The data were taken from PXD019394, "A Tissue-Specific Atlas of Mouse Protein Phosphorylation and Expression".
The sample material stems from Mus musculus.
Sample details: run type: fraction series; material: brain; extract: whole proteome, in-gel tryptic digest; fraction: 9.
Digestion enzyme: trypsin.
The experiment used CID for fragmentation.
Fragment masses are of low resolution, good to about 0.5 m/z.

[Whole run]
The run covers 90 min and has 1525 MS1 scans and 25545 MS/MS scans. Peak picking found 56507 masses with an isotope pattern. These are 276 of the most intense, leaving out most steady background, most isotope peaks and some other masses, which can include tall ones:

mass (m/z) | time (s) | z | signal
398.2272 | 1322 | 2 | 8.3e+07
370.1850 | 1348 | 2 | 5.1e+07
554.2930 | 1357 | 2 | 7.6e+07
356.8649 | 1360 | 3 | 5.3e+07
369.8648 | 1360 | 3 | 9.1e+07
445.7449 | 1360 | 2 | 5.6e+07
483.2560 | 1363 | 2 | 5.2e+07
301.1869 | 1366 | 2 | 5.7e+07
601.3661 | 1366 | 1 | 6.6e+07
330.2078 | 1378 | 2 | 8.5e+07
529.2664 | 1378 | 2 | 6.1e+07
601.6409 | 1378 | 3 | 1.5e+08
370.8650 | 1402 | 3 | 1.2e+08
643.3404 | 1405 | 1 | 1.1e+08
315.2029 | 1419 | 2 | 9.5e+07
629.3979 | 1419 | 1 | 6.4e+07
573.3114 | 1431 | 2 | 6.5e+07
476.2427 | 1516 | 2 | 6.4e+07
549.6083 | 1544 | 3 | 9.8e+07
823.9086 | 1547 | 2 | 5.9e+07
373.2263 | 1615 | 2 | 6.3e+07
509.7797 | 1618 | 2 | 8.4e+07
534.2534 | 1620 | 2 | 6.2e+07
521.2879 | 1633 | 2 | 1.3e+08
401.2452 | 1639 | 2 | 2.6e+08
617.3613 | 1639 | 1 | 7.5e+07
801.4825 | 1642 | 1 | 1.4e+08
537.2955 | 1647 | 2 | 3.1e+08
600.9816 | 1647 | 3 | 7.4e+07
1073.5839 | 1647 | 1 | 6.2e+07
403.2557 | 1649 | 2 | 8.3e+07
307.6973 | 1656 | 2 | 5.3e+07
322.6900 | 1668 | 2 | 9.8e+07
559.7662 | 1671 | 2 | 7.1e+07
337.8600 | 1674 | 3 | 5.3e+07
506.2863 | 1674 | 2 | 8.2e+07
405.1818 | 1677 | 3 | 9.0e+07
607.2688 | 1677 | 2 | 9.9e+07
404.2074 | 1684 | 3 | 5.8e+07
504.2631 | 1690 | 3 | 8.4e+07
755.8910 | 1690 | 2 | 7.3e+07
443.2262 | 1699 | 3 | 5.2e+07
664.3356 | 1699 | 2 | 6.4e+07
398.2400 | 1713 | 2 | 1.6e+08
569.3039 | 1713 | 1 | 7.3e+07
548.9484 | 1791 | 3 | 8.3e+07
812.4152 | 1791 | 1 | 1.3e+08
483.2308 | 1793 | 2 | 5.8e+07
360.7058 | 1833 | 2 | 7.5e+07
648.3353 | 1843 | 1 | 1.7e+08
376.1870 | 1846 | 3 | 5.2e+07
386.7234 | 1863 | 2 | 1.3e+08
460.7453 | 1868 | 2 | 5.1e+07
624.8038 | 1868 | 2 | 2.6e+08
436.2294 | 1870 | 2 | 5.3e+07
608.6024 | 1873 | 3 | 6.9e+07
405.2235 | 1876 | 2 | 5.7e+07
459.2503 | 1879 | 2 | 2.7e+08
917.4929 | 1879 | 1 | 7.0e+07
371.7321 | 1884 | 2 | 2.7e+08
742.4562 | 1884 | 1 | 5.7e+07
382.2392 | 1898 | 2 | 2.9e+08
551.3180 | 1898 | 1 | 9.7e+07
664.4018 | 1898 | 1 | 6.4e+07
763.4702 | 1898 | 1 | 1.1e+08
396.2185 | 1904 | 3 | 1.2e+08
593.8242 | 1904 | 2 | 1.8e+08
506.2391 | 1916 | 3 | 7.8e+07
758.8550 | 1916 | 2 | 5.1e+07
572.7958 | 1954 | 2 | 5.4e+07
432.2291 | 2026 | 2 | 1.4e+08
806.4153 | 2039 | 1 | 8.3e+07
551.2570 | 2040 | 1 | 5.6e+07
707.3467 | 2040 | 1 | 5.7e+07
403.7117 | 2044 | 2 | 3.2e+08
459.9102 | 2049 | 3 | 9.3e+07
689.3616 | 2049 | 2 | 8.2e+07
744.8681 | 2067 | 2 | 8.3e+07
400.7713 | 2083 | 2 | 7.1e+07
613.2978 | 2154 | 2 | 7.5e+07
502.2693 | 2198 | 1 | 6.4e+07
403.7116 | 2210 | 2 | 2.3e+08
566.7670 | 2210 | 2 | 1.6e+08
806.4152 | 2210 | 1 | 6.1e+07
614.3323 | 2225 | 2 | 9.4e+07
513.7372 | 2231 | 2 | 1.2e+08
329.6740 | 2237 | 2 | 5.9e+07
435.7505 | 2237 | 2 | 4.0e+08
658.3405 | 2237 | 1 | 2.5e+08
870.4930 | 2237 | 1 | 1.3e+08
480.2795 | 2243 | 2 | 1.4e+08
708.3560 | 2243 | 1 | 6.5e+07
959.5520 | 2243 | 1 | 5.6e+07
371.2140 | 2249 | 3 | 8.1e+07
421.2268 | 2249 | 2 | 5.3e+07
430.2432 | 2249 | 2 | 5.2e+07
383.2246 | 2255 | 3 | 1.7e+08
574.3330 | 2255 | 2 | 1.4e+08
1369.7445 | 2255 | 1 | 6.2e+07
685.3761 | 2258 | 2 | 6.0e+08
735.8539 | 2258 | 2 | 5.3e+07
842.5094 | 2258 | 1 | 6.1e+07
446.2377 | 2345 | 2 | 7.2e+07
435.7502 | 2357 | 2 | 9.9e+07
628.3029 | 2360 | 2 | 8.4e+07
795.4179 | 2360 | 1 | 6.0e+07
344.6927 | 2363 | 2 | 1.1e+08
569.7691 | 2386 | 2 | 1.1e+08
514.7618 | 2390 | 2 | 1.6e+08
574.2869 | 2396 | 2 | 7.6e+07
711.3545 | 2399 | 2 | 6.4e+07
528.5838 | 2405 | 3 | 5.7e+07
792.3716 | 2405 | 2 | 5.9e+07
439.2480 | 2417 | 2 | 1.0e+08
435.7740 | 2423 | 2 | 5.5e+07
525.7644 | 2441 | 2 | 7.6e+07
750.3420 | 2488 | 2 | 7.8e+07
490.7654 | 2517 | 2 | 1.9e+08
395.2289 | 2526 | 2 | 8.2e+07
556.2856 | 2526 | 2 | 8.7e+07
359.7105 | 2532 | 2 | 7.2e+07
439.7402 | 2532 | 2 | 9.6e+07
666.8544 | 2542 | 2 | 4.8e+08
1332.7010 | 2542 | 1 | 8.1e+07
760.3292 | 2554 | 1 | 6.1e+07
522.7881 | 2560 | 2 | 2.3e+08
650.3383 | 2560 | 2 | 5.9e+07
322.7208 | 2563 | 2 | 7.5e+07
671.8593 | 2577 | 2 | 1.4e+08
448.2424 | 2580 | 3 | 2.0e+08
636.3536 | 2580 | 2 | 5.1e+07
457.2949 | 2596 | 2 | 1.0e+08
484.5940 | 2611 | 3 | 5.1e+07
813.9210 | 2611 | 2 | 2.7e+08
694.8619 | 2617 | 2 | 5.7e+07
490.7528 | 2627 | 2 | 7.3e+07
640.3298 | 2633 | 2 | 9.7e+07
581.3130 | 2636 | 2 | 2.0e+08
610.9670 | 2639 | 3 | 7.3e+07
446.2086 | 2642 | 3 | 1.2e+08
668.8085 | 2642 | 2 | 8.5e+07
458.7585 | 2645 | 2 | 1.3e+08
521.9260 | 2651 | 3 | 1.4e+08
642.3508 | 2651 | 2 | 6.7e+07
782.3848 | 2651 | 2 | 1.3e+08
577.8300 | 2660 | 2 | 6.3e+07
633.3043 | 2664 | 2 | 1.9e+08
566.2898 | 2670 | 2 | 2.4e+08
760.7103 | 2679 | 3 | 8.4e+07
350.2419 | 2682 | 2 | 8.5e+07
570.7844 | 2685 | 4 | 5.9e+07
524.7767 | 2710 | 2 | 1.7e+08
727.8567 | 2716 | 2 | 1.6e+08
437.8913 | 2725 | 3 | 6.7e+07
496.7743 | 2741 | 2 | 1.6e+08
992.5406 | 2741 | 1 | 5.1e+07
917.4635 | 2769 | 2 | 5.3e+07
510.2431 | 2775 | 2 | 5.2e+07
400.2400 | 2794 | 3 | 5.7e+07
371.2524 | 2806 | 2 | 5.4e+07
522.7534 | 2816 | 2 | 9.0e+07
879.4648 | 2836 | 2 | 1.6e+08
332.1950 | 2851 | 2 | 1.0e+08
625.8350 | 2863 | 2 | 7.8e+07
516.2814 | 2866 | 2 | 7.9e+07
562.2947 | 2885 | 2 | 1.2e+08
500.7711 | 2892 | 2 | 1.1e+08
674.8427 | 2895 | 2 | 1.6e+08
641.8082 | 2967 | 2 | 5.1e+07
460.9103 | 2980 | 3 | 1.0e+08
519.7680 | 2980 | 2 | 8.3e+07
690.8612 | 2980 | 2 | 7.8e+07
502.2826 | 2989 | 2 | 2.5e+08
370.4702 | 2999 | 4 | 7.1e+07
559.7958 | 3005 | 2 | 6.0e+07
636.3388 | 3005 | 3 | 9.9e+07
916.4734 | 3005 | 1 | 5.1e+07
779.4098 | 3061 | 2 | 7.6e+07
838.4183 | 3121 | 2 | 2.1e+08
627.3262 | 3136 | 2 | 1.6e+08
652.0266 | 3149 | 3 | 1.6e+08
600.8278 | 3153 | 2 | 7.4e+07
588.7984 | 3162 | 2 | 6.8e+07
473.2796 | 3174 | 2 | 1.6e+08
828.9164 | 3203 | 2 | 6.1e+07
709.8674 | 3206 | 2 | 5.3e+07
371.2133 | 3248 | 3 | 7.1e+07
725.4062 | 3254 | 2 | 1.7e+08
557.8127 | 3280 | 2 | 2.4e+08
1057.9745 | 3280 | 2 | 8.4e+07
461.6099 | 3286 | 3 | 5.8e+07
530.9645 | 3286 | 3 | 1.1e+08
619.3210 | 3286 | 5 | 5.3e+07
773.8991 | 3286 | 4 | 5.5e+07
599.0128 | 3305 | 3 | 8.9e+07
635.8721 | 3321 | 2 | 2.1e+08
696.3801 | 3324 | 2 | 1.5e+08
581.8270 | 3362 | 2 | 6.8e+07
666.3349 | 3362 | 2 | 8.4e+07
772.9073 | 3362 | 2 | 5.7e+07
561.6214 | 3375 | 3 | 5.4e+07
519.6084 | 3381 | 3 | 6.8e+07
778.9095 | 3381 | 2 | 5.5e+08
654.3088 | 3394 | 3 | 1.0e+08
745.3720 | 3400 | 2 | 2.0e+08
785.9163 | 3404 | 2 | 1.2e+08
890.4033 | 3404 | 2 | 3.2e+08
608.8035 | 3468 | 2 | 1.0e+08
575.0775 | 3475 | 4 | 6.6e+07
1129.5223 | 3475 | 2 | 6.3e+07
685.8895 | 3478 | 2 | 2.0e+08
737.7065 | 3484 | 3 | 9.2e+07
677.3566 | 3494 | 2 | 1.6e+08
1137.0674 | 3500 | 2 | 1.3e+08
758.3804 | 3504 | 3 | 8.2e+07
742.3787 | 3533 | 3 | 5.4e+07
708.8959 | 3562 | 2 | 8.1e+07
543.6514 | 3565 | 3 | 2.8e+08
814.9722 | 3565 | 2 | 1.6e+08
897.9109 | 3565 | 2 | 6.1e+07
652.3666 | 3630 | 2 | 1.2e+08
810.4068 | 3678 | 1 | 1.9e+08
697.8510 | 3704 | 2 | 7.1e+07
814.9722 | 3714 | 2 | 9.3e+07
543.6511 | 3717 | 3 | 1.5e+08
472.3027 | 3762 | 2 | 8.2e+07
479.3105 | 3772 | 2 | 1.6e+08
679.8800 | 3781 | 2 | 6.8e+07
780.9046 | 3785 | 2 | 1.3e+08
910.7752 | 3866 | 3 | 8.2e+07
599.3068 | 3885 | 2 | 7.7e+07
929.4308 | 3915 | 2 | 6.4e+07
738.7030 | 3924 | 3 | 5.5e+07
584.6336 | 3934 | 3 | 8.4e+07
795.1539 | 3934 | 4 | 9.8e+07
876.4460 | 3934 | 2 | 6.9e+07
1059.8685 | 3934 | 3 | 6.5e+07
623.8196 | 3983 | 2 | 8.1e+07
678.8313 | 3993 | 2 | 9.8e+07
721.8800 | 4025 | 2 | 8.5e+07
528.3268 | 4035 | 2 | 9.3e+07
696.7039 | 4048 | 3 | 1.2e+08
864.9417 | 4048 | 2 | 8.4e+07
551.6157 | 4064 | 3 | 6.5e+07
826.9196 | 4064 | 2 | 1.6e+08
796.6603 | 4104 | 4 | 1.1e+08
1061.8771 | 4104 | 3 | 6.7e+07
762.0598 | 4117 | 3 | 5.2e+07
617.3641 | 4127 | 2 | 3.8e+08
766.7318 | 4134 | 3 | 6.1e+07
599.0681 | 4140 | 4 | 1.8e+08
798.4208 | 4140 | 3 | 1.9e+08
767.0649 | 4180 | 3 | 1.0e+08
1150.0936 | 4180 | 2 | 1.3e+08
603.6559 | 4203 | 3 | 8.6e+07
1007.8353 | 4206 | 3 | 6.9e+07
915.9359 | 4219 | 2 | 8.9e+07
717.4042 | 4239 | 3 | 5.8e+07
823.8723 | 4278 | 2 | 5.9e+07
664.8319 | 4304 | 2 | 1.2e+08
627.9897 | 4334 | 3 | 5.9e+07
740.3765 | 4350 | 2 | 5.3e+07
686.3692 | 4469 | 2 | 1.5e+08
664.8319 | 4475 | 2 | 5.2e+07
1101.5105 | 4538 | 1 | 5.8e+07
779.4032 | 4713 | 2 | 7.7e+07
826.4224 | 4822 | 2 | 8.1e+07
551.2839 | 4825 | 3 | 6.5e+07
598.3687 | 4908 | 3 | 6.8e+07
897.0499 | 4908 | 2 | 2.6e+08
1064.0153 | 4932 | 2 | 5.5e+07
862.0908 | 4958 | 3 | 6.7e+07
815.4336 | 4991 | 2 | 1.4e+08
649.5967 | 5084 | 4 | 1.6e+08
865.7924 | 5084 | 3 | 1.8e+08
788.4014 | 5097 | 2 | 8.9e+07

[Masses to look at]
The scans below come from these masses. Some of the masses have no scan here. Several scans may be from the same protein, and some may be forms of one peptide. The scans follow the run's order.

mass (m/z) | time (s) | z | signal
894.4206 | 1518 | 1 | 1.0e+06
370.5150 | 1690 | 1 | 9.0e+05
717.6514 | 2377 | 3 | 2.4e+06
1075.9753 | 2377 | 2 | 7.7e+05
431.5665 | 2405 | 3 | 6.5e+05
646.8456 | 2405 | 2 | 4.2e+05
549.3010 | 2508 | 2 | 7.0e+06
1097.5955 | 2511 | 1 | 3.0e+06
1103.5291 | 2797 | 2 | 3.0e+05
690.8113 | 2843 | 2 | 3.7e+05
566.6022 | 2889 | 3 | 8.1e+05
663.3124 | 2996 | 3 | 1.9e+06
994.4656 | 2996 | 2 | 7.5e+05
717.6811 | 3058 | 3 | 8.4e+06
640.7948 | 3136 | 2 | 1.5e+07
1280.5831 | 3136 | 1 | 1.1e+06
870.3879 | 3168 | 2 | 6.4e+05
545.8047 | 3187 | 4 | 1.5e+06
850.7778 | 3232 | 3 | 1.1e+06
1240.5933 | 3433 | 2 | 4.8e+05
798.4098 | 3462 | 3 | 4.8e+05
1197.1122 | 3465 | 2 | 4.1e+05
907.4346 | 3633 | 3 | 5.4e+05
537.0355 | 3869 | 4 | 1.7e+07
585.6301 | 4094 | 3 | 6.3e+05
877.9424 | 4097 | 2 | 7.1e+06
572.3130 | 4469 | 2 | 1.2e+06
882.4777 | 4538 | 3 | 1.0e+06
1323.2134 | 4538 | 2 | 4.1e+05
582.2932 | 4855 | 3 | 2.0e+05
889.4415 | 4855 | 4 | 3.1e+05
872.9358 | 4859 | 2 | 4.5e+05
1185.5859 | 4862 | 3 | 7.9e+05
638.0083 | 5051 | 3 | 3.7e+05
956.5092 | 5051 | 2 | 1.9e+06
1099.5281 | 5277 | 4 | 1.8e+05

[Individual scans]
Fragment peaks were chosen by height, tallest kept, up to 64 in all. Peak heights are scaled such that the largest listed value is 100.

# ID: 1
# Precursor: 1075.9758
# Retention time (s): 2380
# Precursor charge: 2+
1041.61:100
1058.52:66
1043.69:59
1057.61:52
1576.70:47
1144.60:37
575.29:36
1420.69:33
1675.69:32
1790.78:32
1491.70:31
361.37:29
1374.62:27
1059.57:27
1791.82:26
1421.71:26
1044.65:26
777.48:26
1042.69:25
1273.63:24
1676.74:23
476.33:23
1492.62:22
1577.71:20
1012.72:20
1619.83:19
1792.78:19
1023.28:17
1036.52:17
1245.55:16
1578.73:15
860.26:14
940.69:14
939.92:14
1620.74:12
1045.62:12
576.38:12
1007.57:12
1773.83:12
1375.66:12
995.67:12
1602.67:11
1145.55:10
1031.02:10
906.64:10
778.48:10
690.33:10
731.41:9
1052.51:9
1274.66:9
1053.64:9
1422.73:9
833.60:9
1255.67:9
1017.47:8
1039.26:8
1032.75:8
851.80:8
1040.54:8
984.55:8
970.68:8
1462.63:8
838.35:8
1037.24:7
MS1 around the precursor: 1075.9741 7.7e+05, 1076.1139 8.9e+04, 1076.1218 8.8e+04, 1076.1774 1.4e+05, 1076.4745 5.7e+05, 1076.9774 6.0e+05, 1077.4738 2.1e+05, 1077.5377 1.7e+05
Candidates:
#1 SGQC[Carbamidomethyl]VQAFETHESDVN[Deamidated]SVR (prob. 98%)
Interpreted peaks: y9 = 1043.69 | b14 = 1576.70 | y10 = 1144.60 | y5 = 575.29 | y12 = 1420.69 | b15 = 1675.69 | b16 = 1790.78 | y13 = 1491.70 | y3 = 361.37 | b12 = 1374.62 | b16 isotope = 1791.82 | y12 isotope = 1421.71 | y9 isotope = 1044.65 | y7 = 777.48 | y11 = 1273.63 | b15 isotope = 1676.74 | y4 = 476.33 | y13 isotope = 1492.62 | b14 isotope = 1577.71 | y14 = 1619.83 | b11 = 1245.55 | y14 isotope = 1620.74 | y5 isotope = 576.38 | b9 = 1007.57 | b16-NH3 = 1773.83 | b12 isotope = 1375.66 | y14-NH3 = 1602.67 | y10 isotope = 1145.55 | y7 isotope = 778.48 | y6 = 690.33 | b7 = 731.41 | y11 isotope = 1274.66 | y11-H2O = 1255.67 | y18²⁺ = 1032.75 | b15²⁺ = 838.35

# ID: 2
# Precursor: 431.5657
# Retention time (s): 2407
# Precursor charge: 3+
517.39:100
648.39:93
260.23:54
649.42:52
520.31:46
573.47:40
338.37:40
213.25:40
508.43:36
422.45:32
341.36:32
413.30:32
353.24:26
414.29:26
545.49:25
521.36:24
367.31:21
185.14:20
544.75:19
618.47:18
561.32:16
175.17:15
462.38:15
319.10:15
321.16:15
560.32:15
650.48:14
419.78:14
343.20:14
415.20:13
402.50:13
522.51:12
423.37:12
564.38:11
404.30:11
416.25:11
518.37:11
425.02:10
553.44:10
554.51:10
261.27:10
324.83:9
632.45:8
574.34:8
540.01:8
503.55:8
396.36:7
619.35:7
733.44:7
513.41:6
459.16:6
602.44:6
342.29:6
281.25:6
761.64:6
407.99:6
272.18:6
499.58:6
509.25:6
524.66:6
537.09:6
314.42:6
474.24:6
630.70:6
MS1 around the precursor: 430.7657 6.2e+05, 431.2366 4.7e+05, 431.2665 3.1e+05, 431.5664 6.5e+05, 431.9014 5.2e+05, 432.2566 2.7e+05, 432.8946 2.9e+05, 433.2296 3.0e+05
Candidates:
#1 FGNLKN[Deamidated]GVSDIK (prob. 95%)
Interpreted peaks: b10²⁺ = 517.39 | y2 = 260.23 | y11²⁺ = 573.47 | b6²⁺ = 338.37 | b10-H2O²⁺ = 508.43 | y10²⁺ = 544.75 | y6 = 618.47 | y5 = 561.32 | y4 = 462.38 | b3 = 319.10 | b5 = 560.32 | y6 isotope = 619.35 | y7 = 733.44

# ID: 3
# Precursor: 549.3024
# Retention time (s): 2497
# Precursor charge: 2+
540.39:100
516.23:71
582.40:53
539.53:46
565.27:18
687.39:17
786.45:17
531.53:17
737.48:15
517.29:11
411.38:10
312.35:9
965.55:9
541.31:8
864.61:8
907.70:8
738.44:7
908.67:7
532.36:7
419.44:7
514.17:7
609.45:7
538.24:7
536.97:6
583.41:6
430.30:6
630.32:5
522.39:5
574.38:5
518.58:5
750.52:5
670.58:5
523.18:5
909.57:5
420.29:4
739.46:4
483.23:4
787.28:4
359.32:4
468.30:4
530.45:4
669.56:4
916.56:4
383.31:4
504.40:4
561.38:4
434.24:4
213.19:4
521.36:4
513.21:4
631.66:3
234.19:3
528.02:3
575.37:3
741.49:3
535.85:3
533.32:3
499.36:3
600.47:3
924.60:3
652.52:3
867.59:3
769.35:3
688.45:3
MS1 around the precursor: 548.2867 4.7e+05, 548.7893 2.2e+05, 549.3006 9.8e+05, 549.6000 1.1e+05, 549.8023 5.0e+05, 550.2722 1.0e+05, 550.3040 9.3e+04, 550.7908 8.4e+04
Candidates:
#1 VIVVGNPANTN (prob. 99%)
Interpreted peaks: p-H2O²⁺ = 540.39 | y5 = 516.23 | b6 = 582.40 | b6-NH3 = 565.27 | y7 = 687.39 | y8 = 786.45 | y5 isotope = 517.29 | b4 = 411.38 | b3 = 312.35 | b10 = 965.55 | b9 = 864.61 | b6 isotope = 583.41 | y6 = 630.32 | b8 = 750.52 | y8 isotope = 787.28 | b5 = 468.30 | a4 = 383.31 | b2 = 213.19 | y2 = 234.19 | y5-NH3 = 499.36 | y9-H2O = 867.59 | y7 isotope = 688.45

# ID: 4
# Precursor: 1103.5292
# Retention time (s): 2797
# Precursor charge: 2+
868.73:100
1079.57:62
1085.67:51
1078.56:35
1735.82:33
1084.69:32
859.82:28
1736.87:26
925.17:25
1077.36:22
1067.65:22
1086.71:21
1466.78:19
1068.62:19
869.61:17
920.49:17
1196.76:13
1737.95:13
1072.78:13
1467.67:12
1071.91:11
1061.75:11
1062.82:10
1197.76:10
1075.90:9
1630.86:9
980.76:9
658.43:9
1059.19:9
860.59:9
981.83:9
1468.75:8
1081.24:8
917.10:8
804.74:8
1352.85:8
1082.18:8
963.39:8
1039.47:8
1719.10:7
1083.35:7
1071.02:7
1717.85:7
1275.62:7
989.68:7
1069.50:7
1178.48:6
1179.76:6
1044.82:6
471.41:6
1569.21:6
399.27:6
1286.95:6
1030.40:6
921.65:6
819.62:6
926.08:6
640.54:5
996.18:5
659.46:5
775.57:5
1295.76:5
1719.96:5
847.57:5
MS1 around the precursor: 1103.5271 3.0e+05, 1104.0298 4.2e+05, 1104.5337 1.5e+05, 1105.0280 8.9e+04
Candidates:
#1 VEELPGDNGVEFTQDDSVKK (prob. 99%)
Interpreted peaks: y16²⁺ = 868.73 | y16 = 1735.82 | y16 isotope = 1736.87 | y17²⁺ = 925.17 | y9 = 1067.65 | y13 = 1466.78 | y8 = 920.49 | y10 = 1196.76 | y13 isotope = 1467.67 | y10 isotope = 1197.76 | b15 = 1630.86 | y18-H2O²⁺ = 980.76 | y12 = 1352.85 | y18²⁺ = 989.68 | y10-H2O = 1178.48 | b4 = 471.41 | y8 isotope = 921.65 | y7 = 819.62 | y11 = 1295.76

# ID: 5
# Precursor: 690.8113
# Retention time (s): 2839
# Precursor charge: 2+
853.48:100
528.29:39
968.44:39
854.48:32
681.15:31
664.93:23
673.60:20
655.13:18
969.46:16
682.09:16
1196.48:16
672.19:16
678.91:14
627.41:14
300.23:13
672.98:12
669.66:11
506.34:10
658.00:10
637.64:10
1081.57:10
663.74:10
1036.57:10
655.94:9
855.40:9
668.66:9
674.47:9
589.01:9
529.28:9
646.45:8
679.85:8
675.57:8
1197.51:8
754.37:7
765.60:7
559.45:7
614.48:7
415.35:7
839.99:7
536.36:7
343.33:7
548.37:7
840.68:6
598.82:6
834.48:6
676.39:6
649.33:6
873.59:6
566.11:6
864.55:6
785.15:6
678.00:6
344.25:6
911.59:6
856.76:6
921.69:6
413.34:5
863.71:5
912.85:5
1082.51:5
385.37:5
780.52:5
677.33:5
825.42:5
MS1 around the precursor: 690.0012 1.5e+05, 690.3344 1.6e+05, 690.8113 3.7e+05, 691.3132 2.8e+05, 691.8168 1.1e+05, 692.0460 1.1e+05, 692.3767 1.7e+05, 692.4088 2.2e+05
Candidates:
#1 ALDLDPEN[Deamidated]DSYK (prob. 90%)
Interpreted peaks: y7 = 853.48 | b5 = 528.29 | y8 = 968.44 | y7 isotope = 854.48 | y8 isotope = 969.46 | y10 = 1196.48 | y5 = 627.41 | b3 = 300.23 | y9 = 1081.57 | b5 isotope = 529.28 | y11-H2O²⁺ = 646.45 | y10 isotope = 1197.51 | b7 = 754.37 | y10²⁺ = 598.82 | b4 = 413.34 | y9 isotope = 1082.51 | a4 = 385.37

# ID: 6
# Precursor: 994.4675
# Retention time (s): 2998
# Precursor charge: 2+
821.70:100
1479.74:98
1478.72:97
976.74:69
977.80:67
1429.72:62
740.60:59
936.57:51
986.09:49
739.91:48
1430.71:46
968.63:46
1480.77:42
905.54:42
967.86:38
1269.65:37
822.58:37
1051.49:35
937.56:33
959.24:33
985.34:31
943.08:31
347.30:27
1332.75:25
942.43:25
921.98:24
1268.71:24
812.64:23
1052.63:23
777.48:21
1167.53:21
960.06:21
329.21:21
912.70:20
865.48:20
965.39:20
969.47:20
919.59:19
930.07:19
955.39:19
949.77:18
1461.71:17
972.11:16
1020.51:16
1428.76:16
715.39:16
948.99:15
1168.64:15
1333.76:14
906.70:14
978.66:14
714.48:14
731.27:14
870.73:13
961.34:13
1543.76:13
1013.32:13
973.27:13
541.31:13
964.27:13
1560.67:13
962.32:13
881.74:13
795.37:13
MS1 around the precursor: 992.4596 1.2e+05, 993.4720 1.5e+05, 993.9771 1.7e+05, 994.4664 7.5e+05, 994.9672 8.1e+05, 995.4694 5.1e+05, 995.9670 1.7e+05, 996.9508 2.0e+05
Candidates:
#1 C[Carbamidomethyl]SVYPLTFDKNENMAAK (prob. 99%)
Interpreted peaks: y14²⁺ or b7 = 821.70 | y13 isotope = 1479.74 | y13 = 1478.72 | y13²⁺ = 739.91 | b8 = 968.63 | y8 = 905.54 | p-H2O²⁺ = 985.34 | b3 = 347.30 | y11 = 1268.71 | y14-H2O²⁺ = 812.64 | y7 = 777.48 | y10 = 1167.53 | b3-H2O = 329.21 | b8 isotope = 969.47 | y9 = 1020.51 | y10 isotope = 1168.64 | y8 isotope = 906.70

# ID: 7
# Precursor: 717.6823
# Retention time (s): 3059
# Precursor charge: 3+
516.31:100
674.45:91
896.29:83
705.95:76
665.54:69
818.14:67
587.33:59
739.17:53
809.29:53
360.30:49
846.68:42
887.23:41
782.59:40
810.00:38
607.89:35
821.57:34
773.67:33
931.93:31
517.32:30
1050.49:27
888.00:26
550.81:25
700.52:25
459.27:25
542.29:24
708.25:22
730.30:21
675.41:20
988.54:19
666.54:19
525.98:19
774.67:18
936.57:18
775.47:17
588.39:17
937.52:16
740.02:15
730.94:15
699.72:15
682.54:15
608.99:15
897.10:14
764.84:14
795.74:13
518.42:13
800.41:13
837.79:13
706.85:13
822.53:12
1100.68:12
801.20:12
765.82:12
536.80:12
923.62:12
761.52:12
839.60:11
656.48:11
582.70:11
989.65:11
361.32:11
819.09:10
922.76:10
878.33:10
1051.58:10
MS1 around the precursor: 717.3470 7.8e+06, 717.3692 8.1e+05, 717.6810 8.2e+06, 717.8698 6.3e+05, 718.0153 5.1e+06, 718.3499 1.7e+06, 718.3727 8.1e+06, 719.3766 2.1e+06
Candidates:
#1 LTGFHETSNINDFSAGVANR at M+1 (prob. 90%)
#2 [Acetyl]-EKC[Carbamidomethyl]TESLPNLNAETSFLR (prob. 5%)
Interpreted peaks for the first candidate: y5 = 516.31 | y7 = 674.45 | b17²⁺ = 896.29 | b12²⁺ = 665.54 | b15²⁺ = 818.14 | y6 = 587.33 | b13²⁺ = 739.17 | y3 = 360.30 | b16²⁺ = 846.68 | b14²⁺ = 782.59 | b11²⁺ = 607.89 | y8 = 821.57 | b18²⁺ = 931.93 | y5 isotope = 517.32 | y10 = 1050.49 | b10²⁺ = 550.81 | y4 = 459.27 | y7 isotope = 675.41 | b19²⁺ = 988.54 | y10²⁺ = 525.98 | y9 = 936.57 | y6 isotope = 588.39 | y8 isotope = 822.53 | y3 isotope = 361.32 | y10 isotope = 1051.58

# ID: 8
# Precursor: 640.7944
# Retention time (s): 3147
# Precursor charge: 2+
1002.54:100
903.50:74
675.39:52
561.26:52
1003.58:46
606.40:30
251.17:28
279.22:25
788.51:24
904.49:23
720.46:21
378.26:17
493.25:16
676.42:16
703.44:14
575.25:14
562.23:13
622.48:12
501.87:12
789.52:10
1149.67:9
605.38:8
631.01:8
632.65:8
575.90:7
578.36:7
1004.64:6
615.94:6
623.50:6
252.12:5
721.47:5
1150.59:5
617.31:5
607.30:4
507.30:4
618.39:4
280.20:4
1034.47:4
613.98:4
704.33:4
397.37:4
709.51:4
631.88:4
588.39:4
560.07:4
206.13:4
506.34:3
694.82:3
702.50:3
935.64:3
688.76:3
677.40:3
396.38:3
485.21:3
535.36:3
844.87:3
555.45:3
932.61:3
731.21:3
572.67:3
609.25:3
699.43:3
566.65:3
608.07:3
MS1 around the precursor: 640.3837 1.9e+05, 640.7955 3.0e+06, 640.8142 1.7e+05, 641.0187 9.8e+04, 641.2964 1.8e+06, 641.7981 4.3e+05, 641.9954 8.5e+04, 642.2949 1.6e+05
Candidates:
#1 MFVDLNPDSDK (prob. 99%)
Interpreted peaks: y9 = 1002.54 | y8 = 903.50 | y6 = 675.39 | y5 = 561.26 | y9 isotope = 1003.58 | b5 = 606.40 | a2 = 251.17 | b2 = 279.22 | y7 = 788.51 | y8 isotope = 904.49 | b6 = 720.46 | b3 = 378.26 | b4 = 493.25 | y6 isotope = 676.42 | b6-NH3 = 703.44 | y10²⁺ = 575.25 | y5 isotope = 562.23 | y9²⁺ = 501.87 | y7 isotope = 789.52 | y10 = 1149.67 | a5 = 578.36 | b6 isotope = 721.47 | y10 isotope = 1150.59 | b5 isotope = 607.30 | b6-NH3 isotope = 704.33 | b5-H2O = 588.39 | b6-H2O = 702.50 | b8 = 932.61

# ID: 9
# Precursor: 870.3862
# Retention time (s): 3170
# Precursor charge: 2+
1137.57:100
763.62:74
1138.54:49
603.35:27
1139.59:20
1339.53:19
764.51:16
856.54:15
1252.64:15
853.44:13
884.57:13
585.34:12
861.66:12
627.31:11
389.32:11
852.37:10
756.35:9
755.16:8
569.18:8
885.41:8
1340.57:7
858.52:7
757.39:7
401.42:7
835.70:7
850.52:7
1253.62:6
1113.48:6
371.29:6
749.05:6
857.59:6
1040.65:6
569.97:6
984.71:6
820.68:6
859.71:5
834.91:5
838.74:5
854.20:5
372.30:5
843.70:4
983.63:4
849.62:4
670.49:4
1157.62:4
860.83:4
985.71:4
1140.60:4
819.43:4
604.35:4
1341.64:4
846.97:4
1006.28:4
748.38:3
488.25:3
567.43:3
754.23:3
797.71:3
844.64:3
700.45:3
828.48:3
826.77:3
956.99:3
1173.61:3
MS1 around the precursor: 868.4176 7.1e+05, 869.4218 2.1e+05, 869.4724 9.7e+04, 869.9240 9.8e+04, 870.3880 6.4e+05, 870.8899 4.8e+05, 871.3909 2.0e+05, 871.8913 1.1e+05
Candidates:
#1 TLWSDPGVQEC[Propionamide]YDR (prob. 70%)
#2 something unlisted (prob. 30%)
Interpreted peaks: y9 = 1137.57 | y12²⁺ = 763.62 | y9 isotope = 1138.54 | b5 = 603.35 | y11 = 1339.53 | b8 = 856.54 | y10 = 1252.64 | y6 = 884.57 | b5-H2O = 585.34 | p-H2O²⁺ = 861.66 | y4 = 627.31 | y5 = 756.35 | y9²⁺ = 569.18 | y6 isotope = 885.41 | y11 isotope = 1340.57 | b7 = 757.39 | b3 = 401.42 | y10 isotope = 1253.62 | b10 = 1113.48 | b8 isotope = 857.59 | y8 = 1040.65 | y7 = 983.63 | y11²⁺ = 670.49 | b5 isotope = 604.35 | b4 = 488.25 | b6 = 700.45 | a8 = 828.48

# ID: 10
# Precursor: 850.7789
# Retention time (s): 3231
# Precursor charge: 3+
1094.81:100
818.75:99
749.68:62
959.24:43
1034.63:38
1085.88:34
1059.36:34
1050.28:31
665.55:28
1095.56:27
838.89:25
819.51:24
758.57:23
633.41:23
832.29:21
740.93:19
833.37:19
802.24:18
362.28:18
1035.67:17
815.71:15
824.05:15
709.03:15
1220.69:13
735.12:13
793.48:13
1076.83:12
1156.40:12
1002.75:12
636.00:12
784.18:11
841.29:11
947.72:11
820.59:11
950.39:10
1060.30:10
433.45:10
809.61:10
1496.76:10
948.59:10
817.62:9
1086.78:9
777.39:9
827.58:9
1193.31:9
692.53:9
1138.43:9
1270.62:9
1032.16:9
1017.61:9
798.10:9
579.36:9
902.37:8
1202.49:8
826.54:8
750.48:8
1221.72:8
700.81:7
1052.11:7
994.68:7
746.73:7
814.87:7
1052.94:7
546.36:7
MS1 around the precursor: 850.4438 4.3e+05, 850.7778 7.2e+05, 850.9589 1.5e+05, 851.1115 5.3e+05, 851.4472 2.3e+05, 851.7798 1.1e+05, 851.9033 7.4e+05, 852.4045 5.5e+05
Candidates:
#1 RLQLGSSLDSSNASVSSNLSLASQK at M+1 (prob. 90%)
Interpreted peaks: b22²⁺ = 1094.81 | b15-H2O²⁺ = 749.68 | b19²⁺ = 959.24 | y10 = 1034.63 | b22-H2O²⁺ = 1085.88 | b21²⁺ = 1059.36 | b21-H2O²⁺ = 1050.28 | b13²⁺ = 665.55 | b15²⁺ = 758.57 | y6 = 633.41 | b16²⁺ = 802.24 | y3 = 362.28 | y10 isotope = 1035.67 | b14²⁺ = 709.03 | y12 = 1220.69 | y22²⁺ = 1076.83 | b20²⁺ = 1002.75 | y9 = 947.72 | y4 = 433.45 | a8 = 827.58 | b24-H2O²⁺ = 1193.31 | b23²⁺ = 1138.43 | y10-NH3 = 1017.61 | b18²⁺ = 902.37 | b24²⁺ = 1202.49 | y12 isotope = 1221.72 | y5 = 546.36

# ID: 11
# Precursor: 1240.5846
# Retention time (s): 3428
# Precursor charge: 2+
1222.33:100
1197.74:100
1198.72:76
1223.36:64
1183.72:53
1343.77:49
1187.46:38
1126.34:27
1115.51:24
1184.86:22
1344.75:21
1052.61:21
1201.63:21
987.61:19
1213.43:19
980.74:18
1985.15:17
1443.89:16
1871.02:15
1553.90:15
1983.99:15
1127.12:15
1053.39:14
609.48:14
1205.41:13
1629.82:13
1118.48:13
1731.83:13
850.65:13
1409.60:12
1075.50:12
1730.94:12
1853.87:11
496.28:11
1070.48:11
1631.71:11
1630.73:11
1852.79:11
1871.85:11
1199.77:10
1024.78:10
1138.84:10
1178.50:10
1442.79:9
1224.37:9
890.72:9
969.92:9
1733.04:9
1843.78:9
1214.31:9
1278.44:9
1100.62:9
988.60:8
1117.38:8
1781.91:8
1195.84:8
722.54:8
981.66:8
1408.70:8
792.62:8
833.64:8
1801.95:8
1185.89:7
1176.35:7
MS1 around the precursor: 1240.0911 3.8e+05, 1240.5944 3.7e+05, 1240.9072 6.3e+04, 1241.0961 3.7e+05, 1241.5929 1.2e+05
Candidates:
#1 EVFGSGTAC[Carbamidomethyl]QVC[Carbamidomethyl]PVHQILYEGK at M+1 (prob. 90%)
Interpreted peaks: y10 = 1183.72 | y11 = 1343.77 | y20²⁺ = 1126.34 | y10 isotope = 1184.86 | y11 isotope = 1344.75 | y19²⁺ = 1052.61 | y8 = 987.61 | y17²⁺ = 980.74 | b18 isotope = 1985.15 | b17 = 1871.02 | y13-NH3 = 1553.90 | b18 = 1983.99 | y5 = 609.48 | b15 = 1629.82 | b11-H2O = 1118.48 | y14 isotope = 1731.83 | y7 = 850.65 | y14 = 1730.94 | y4 = 496.28 | b15 isotope = 1630.73 | b17 isotope = 1871.85 | b20²⁺ = 1138.84 | y12 = 1442.79 | y8 isotope = 988.60 | y6 = 722.54 | y7-NH3 = 833.64 | y15 = 1801.95

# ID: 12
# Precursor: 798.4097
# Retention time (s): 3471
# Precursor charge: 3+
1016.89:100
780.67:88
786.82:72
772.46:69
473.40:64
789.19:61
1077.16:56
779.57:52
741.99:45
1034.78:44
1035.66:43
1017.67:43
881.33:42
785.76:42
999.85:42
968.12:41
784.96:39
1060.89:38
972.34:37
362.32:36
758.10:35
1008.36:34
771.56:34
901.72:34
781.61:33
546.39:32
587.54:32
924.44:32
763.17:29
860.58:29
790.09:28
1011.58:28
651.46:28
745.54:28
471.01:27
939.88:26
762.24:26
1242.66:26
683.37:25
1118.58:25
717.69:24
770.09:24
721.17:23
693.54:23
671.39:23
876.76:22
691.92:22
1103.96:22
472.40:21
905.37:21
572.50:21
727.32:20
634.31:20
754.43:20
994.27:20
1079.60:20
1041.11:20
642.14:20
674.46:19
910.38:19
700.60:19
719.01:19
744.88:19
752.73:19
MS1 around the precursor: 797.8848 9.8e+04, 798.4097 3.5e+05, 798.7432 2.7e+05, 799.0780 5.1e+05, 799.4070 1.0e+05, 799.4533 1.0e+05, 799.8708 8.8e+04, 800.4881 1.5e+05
Candidates:
#1 LQLGSSLDSSNASVSSNLSLASQK (prob. 90%)
Interpreted peaks: b21²⁺ = 1016.89 | y10 = 1034.78 | b18²⁺ = 881.33 | b20-H2O²⁺ = 972.34 | y3 = 362.32 | b9 = 901.72 | y5 = 546.39 | b12²⁺ = 587.54 | b19²⁺ = 924.44 | y8 = 860.58

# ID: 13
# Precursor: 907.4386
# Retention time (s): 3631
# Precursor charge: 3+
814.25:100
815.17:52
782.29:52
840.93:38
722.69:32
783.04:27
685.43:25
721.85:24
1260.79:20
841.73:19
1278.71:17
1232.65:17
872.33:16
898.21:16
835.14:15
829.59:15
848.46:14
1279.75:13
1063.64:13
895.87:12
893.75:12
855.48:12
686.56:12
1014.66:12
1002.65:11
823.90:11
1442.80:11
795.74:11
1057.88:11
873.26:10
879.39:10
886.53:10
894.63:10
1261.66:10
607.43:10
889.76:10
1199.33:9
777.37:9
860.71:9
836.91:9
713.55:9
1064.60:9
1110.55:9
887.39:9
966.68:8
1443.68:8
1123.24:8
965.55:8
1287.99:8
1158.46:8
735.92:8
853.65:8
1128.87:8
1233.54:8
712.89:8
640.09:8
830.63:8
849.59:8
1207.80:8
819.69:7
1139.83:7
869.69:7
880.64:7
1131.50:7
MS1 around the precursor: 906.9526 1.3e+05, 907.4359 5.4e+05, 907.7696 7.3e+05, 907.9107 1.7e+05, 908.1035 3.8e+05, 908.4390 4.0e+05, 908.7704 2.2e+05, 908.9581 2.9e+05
Candidates:
#1 ISPEDTHLAVSQPLTEM[Oxidation]FTNSVC[Carbamidomethyl]K (prob. 99%)
Interpreted peaks: y22³⁺ = 840.93 | y12²⁺ = 721.85 | y22²⁺ = 1260.79 | b12 = 1278.71 | y10 = 1232.65 | y14²⁺ = 829.59 | b12 isotope = 1279.75 | b10 = 1063.64 | y7 = 855.48 | y8 = 1002.65 | y12 = 1442.80 | b15²⁺ = 795.74 | b19²⁺ = 1057.88 | y5 = 607.43 | b10 isotope = 1064.60 | y12 isotope = 1443.68 | b23²⁺ = 1287.99 | b14-H2O²⁺ = 735.92 | y10 isotope = 1233.54 | y12-H2O²⁺ = 712.89 | b12²⁺ = 640.09 | b22²⁺ = 1207.80 | y9 = 1131.50

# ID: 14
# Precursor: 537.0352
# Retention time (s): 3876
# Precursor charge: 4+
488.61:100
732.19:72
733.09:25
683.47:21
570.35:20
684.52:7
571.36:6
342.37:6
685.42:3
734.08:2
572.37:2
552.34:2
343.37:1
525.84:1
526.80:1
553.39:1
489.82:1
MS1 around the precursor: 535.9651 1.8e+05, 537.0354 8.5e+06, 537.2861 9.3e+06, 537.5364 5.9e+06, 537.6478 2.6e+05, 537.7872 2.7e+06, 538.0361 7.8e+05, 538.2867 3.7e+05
Candidates: unknown

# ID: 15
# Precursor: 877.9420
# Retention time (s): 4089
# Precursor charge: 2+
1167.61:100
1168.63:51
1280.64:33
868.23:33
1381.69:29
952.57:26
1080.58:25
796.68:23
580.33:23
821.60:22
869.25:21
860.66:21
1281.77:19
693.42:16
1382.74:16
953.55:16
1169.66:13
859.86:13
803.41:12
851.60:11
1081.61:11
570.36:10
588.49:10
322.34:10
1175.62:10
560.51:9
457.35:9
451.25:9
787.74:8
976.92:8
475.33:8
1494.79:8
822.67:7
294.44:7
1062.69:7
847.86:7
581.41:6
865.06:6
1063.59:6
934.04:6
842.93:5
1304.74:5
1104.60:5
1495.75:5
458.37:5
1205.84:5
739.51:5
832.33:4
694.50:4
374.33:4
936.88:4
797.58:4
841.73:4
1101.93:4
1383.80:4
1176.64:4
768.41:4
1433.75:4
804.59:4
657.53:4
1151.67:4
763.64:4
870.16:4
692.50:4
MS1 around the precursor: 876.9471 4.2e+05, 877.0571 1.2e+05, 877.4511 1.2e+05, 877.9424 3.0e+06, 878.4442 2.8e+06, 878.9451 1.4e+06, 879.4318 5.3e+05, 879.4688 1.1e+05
Candidates:
#1 YPLTISQMQIEEFR (prob. 99%)
Interpreted peaks: y9 = 1167.61 | y9 isotope = 1168.63 | y10 = 1280.64 | y11 = 1381.69 | y7 = 952.57 | y8 = 1080.58 | y13²⁺ = 796.68 | y4 = 580.33 | y6 = 821.60 | y10 isotope = 1281.77 | y5 = 693.42 | y11 isotope = 1382.74 | y7 isotope = 953.55 | b7 = 803.41 | y8 isotope = 1081.61 | b5-H2O = 570.36 | b5 = 588.49 | y2 = 322.34 | b10 = 1175.62 | a5 = 560.51 | b4-H2O = 457.35 | y3 = 451.25 | y13-H2O²⁺ = 787.74 | b4 = 475.33 | y12 = 1494.79 | y6 isotope = 822.67 | y4 isotope = 581.41 | b11 = 1304.74 | y12 isotope = 1495.75 | y5 isotope = 694.50 | b3 = 374.33 | b10 isotope = 1176.64 | b12 = 1433.75 | b6-H2O = 657.53

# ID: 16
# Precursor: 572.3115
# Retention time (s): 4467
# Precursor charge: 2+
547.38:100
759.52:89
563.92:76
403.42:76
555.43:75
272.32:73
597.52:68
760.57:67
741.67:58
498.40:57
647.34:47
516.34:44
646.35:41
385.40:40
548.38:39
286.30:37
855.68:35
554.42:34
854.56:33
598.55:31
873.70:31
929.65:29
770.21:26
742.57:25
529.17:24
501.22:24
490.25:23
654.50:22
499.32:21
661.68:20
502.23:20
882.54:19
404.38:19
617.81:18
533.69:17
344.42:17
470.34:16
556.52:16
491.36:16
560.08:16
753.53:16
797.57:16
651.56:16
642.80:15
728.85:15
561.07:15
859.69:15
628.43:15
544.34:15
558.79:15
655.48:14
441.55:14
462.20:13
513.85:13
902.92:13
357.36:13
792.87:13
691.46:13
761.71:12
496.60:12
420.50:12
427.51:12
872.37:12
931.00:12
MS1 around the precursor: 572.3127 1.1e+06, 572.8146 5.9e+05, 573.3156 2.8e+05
Candidates:
#1 DVAVLVGSMPR (prob. 99%)
Interpreted peaks: y5 = 547.38 | y7 = 759.52 | y3 = 403.42 | y2 = 272.32 | b6 = 597.52 | b8 = 741.67 | b5 = 498.40 | y6 = 646.35 | b4 = 385.40 | y5 isotope = 548.38 | b3 = 286.30 | b9-H2O = 854.56 | b6 isotope = 598.55 | y9 = 929.65 | y4 = 490.25 | b7 = 654.50 | b5 isotope = 499.32 | y3 isotope = 404.38 | y6-H2O = 628.43 | a4 = 357.36

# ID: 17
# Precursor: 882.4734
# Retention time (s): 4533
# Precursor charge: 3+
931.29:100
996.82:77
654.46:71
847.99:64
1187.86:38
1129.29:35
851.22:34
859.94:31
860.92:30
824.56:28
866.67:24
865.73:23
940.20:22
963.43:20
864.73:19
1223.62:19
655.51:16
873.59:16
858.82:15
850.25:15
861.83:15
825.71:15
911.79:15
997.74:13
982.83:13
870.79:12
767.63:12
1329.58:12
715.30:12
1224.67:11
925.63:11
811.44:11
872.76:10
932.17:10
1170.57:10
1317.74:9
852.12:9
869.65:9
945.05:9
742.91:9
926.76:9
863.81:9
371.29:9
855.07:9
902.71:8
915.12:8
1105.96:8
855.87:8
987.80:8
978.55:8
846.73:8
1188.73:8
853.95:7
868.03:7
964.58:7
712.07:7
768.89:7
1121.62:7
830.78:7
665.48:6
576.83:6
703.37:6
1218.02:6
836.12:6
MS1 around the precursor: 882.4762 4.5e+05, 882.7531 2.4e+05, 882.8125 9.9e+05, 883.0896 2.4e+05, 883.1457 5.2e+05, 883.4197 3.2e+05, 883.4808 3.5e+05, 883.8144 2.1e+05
Candidates:
#1 VPEPSPATALPYPSLEATGLPSVVPR (prob. 90%)
Interpreted peaks: b19-H2O²⁺ = 931.29 | b20²⁺ or y10 = 996.82 | y6 = 654.46 | b24²⁺ = 1187.86 | b23-H2O²⁺ = 1129.29 | y8 = 824.56 | b19²⁺ = 940.20 | b10 = 963.43 | b12 = 1223.62 | y6 isotope = 655.51 | b18²⁺ = 911.79 | y7 = 767.63 | b12 isotope = 1224.67 | y9 = 925.63 | y3 = 371.29 | b18-H2O²⁺ = 902.71 | b20-H2O²⁺ = 987.80 | y10-H2O = 978.55 | b10 isotope = 964.58 | y14²⁺ = 712.07

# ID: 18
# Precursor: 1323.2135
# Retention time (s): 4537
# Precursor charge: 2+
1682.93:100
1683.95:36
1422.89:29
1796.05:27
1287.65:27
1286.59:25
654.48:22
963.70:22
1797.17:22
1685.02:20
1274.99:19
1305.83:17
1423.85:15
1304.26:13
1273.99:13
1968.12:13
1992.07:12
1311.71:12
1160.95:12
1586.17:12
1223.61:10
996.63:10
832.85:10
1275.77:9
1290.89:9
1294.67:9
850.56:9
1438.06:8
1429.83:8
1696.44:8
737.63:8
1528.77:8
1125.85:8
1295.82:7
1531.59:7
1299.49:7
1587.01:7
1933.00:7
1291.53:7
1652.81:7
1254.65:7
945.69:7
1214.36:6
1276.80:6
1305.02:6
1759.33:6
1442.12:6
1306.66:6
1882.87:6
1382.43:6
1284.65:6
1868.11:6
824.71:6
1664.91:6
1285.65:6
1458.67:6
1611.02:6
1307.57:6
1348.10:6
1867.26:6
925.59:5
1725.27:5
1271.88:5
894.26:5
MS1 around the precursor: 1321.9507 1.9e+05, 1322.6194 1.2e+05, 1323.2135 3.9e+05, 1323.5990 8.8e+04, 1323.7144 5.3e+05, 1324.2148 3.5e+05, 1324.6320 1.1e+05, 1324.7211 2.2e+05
The same neutral mass as scan 17, at another charge and at about the same time. Recurring here: scan 17's b10, b12, y6, y8 and y9.
Candidates:
#1 VPEPSPATALPYPSLEATGLPSVVPR (prob. 99%)
Interpreted peaks: y16 = 1682.93 | y16 isotope = 1683.95 | y14 = 1422.89 | y17 = 1796.05 | y6 = 654.48 | b10 = 963.70 | y17 isotope = 1797.17 | y14 isotope = 1423.85 | y25²⁺ = 1273.99 | y19 = 1968.12 | b20 = 1992.07 | y23²⁺ = 1160.95 | b12 = 1223.61 | y10 = 996.63 | b9 = 850.56 | y11 = 1125.85 | b10-H2O = 945.69 | y8 = 824.71 | y16-H2O = 1664.91 | y9 = 925.59

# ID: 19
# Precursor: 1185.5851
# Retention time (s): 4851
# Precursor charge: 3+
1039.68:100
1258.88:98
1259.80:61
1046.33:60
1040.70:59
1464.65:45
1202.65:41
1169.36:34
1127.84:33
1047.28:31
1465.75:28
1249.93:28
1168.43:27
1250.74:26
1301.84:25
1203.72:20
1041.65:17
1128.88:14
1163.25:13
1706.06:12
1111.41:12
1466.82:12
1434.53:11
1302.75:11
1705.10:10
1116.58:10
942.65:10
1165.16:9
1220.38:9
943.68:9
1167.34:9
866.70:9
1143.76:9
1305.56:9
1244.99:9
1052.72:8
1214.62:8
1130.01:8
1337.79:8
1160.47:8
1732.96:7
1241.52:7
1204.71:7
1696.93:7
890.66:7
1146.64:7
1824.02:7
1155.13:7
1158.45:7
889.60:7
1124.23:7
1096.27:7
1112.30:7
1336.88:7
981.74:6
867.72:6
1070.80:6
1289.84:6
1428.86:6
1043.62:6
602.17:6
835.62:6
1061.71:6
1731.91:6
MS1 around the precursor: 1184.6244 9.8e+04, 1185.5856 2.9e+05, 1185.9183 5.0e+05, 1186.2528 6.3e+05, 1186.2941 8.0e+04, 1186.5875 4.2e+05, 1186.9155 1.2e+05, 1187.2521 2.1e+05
Candidates:
#1 GFFNALHSELGQYPGITFC[Carbamidomethyl]NVYPGPVQSDIVK (prob. 90%)
Interpreted peaks: y10 = 1039.68 | b22²⁺ = 1258.88 | y19²⁺ = 1046.33 | y10 isotope = 1040.70 | b13 = 1464.65 | y11 = 1202.65 | y20²⁺ or b20²⁺ = 1127.84 | b13 isotope = 1465.75 | b22-H2O²⁺ = 1249.93 | b21-H2O²⁺ = 1168.43 | y12 = 1301.84 | y11 isotope = 1203.72 | y12 isotope = 1302.75 | b31²⁺ = 1705.10 | b10 = 1116.58 | y9 = 942.65 | y22²⁺ = 1220.38 | b16²⁺ = 866.70 | b16 isotope = 1732.96 | y16 = 1824.02 | b18-H2O²⁺ = 981.74 | b19²⁺ = 1070.80 | y11²⁺ = 602.17 | b19-H2O²⁺ = 1061.71 | b16 = 1731.91

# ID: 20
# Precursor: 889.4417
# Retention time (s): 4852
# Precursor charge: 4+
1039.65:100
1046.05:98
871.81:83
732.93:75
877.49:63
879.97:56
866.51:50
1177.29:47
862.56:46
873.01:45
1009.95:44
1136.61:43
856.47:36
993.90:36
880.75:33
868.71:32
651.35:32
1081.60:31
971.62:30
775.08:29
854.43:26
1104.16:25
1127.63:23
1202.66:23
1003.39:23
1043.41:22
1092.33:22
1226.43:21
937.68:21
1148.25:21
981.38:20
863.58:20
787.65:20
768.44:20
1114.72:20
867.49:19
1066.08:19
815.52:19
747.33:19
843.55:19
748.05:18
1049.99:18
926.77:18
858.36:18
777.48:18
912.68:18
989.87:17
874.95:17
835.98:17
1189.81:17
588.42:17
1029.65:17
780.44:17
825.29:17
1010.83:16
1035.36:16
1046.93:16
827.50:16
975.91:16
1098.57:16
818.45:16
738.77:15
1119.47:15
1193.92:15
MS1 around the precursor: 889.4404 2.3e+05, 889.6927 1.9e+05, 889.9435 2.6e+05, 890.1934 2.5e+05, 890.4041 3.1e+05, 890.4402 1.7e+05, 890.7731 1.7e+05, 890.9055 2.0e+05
The same neutral mass as scan 19, at another charge and at about the same time. The peaks in common include scan 19's b16²⁺, y10, y11 and y19²⁺.
Candidates:
#1 GFFNALHSELGQYPGITFC[Carbamidomethyl]NVYPGPVQSDIVK (prob. 90%)
Interpreted peaks: y10 = 1039.65 | y19²⁺ = 1046.05 | b13²⁺ = 732.93 | b16²⁺ = 866.51 | b21²⁺ = 1177.29 | b12²⁺ or y12²⁺ = 651.35 | y20²⁺ or b20²⁺ = 1127.63 | y11 = 1202.66 | b9 = 1003.39 | y16²⁺ = 912.68 | b10-H2O = 1098.57

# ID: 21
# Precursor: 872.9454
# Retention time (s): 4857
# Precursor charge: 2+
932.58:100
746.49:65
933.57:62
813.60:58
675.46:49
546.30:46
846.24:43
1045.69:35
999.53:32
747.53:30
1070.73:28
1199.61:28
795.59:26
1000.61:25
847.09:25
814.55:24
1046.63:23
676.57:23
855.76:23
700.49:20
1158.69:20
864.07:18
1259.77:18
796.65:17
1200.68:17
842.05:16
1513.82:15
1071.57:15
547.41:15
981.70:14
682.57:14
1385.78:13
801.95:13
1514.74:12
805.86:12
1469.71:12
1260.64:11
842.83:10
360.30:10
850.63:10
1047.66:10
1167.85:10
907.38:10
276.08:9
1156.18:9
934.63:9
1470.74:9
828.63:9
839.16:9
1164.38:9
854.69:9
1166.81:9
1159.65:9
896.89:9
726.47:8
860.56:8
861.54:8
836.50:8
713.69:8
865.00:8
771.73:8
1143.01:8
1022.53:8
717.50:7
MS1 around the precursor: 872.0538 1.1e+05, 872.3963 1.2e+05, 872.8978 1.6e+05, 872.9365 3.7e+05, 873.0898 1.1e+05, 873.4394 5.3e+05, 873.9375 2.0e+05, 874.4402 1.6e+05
Candidates:
#1 ADADLTLLWAEWQGR (prob. 90%)
Interpreted peaks: y7 = 932.58 | y6 = 746.49 | y7 isotope = 933.57 | b8 = 813.60 | y5 = 675.46 | y4 = 546.30 | y8 = 1045.69 | b9 = 999.53 | y6 isotope = 747.53 | b10 = 1070.73 | b11 = 1199.61 | b8-H2O = 795.59 | b9 isotope = 1000.61 | b8 isotope = 814.55 | y8 isotope = 1046.63 | y5 isotope = 676.57 | b7 = 700.49 | y9 = 1158.69 | p-H2O²⁺ = 864.07 | y10 = 1259.77 | b8-H2O isotope = 796.65 | b11 isotope = 1200.68 | b13 = 1513.82 | b10 isotope = 1071.57 | y4 isotope = 547.41 | b9-H2O = 981.70 | b12 = 1385.78 | b13 isotope = 1514.74 | y10 isotope = 1260.64 | y3 = 360.30 | y9 isotope = 1159.65

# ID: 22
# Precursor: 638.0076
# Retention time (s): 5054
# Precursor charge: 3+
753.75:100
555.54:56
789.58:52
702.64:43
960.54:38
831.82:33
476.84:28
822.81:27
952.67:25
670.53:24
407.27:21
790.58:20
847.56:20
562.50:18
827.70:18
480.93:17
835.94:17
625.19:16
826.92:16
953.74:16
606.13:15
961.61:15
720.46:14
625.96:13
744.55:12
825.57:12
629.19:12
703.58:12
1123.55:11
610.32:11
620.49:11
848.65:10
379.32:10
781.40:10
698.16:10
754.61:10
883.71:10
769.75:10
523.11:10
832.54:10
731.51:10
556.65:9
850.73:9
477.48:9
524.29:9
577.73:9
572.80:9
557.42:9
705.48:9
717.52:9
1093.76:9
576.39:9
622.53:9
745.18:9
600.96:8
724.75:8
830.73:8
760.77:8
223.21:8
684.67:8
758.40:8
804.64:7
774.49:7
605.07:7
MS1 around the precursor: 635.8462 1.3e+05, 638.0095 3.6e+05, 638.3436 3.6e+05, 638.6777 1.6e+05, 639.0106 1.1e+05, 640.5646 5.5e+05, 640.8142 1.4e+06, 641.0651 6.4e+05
Candidates:
#1 SYGVPDDLLYSFPVVIK (prob. 90%)
Interpreted peaks: y13²⁺ = 753.75 | y5 = 555.54 | y7 = 789.58 | y6 = 702.64 | b9 = 960.54 | y15²⁺ = 831.82 | y8²⁺ = 476.84 | y8 = 952.67 | b12-H2O²⁺ = 670.53 | b4 = 407.27 | y7 isotope = 790.58 | b8 = 847.56 | b10²⁺ = 562.50 | b9²⁺ = 480.93 | b15²⁺ = 826.92 | y8 isotope = 953.74 | b11²⁺ = 606.13 | b9 isotope = 961.61 | y6 isotope = 703.58 | b10 = 1123.55 | b8 isotope = 848.65 | a4 = 379.32 | b16²⁺ = 883.71 | y5 isotope = 556.65 | a2 = 223.21

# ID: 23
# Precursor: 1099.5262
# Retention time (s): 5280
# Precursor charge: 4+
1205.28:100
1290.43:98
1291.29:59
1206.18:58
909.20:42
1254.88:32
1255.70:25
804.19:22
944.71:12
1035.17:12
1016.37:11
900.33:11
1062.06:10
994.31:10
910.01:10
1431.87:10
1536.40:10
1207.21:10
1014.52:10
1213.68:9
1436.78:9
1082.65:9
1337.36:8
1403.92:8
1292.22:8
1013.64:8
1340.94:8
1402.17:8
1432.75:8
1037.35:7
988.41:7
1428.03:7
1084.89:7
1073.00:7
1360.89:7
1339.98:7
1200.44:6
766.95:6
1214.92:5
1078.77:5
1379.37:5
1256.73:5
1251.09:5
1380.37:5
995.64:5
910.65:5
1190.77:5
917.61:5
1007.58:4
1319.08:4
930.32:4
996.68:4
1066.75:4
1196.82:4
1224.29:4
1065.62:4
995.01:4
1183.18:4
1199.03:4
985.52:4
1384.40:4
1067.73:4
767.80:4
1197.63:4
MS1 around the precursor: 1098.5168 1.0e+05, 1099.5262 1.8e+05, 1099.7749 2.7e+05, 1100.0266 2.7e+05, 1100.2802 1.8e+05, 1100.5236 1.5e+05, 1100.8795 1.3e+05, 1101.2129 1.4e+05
Candidates:
#1 LLSENEDVLAEFATGQVAVPEDGSWM[Oxidation]EISHTFIDYGPGVR (prob. 85%)
#2 something unlisted (prob. 15%)
Interpreted peaks: y21²⁺ = 1205.28 | y23²⁺ = 1290.43 | b17²⁺ = 909.20 | y22²⁺ = 1254.88 | y21³⁺ = 804.19 | b18²⁺ = 944.71 | b8 = 900.33 | b19²⁺ = 994.31 | b13 = 1431.87 | b11 = 1213.68 | y25²⁺ = 1403.92 | b9 = 1013.64 | b13 isotope = 1432.75 | b12 = 1360.89 | b9-H2O = 995.64

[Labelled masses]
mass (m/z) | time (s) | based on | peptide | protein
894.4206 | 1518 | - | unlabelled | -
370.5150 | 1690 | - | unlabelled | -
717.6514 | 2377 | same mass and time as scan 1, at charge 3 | SGQC[Carbamidomethyl]VQAFETHESDVN[Deamidated]SVR | Gnb5
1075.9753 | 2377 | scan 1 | SGQC[Carbamidomethyl]VQAFETHESDVN[Deamidated]SVR | Gnb5
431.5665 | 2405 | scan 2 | FGNLKN[Deamidated]GVSDIK | Prkacb
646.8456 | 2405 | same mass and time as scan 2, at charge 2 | FGNLKN[Deamidated]GVSDIK | Prkacb
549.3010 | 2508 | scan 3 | VIVVGNPANTN | Mdh1
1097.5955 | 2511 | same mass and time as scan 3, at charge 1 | VIVVGNPANTN | Mdh1
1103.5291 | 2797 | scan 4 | VEELPGDNGVEFTQDDSVKK | Fbxo2
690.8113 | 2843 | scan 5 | ALDLDPEN[Deamidated]DSYK | Sgtb
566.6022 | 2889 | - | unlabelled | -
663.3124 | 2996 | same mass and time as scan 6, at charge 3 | C[Carbamidomethyl]SVYPLTFDKNENMAAK | Gnb5
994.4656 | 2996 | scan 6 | C[Carbamidomethyl]SVYPLTFDKNENMAAK | Gnb5
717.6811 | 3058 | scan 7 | LTGFHETSNINDFSAGVANR at M+1 | Glul
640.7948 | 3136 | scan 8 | MFVDLNPDSDK | Gna11 (or a close relative)
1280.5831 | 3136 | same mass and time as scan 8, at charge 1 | MFVDLNPDSDK | Gna11 (or a close relative)
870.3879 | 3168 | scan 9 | TLWSDPGVQEC[Propionamide]YDR (uncertain) | Gna11, if the peptide is right
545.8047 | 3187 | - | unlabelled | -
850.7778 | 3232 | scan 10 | RLQLGSSLDSSNASVSSNLSLASQK at M+1 | Camk1d
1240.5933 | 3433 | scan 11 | EVFGSGTAC[Carbamidomethyl]QVC[Carbamidomethyl]PVHQILYEGK at M+1 | Bcat2
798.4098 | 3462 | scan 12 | LQLGSSLDSSNASVSSNLSLASQK | Camk1d
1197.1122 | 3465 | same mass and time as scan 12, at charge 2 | LQLGSSLDSSNASVSSNLSLASQK | Camk1d
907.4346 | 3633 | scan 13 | ISPEDTHLAVSQPLTEM[Oxidation]FTNSVC[Carbamidomethyl]K | Sgtb
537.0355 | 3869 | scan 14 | unlabelled | -
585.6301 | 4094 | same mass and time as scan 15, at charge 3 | YPLTISQMQIEEFR | Ca8
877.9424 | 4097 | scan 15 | YPLTISQMQIEEFR | Ca8
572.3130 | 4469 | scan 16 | DVAVLVGSMPR | Mdh1
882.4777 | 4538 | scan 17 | VPEPSPATALPYPSLEATGLPSVVPR | Vps37b
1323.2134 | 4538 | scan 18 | VPEPSPATALPYPSLEATGLPSVVPR | Vps37b
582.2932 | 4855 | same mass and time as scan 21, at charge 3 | ADADLTLLWAEWQGR | Dhrs7
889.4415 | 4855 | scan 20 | GFFNALHSELGQYPGITFC[Carbamidomethyl]NVYPGPVQSDIVK | Dhrs7
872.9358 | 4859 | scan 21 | ADADLTLLWAEWQGR | Dhrs7
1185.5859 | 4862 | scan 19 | GFFNALHSELGQYPGITFC[Carbamidomethyl]NVYPGPVQSDIVK | Dhrs7
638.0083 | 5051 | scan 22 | SYGVPDDLLYSFPVVIK | Mdh1
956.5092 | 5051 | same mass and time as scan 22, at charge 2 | SYGVPDDLLYSFPVVIK | Mdh1
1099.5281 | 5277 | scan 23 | LLSENEDVLAEFATGQVAVPEDGSWM[Oxidation]EISHTFIDYGPGVR | Fbxo2

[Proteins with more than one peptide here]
- Scans 1 and 6: 2 peptides of Guanine nucleotide-binding protein subunit beta-5 (Gnb5, P62881). These scans cover residues 171-187 and 270-288 of its 395 residues.
- Scans 3, 16 and 22: 3 peptides of Malate dehydrogenase, cytoplasmic (Mdh1, P14152). These scans cover residues 82-92, 126-136 and 277-293 of its 334 residues.
- Scans 4 and 23: 2 peptides of F-box only protein 2 (Fbxo2, Q80UW2). These scans cover residues 152-171 and 227-266 of its 297 residues.
- Scans 5 and 13: 2 peptides of Small glutamine-rich tetratricopeptide repeat-containing protein beta (Sgtb, Q8VD33). These scans cover residues 45-68 and 179-190 of its 304 residues.
- Scans 10 and 12: 2 peptides of Calcium/calmodulin-dependent protein kinase type 1D (Camk1d, Q8BW96). These scans cover residues 321-345 of its 385 residues.
- Scans 19, 20 and 21: 2 peptides of Dehydrogenase/reductase SDR family member 7 (Dhrs7, Q9CXR1). These scans cover residues 28-42 and 212-243 of its 338 residues.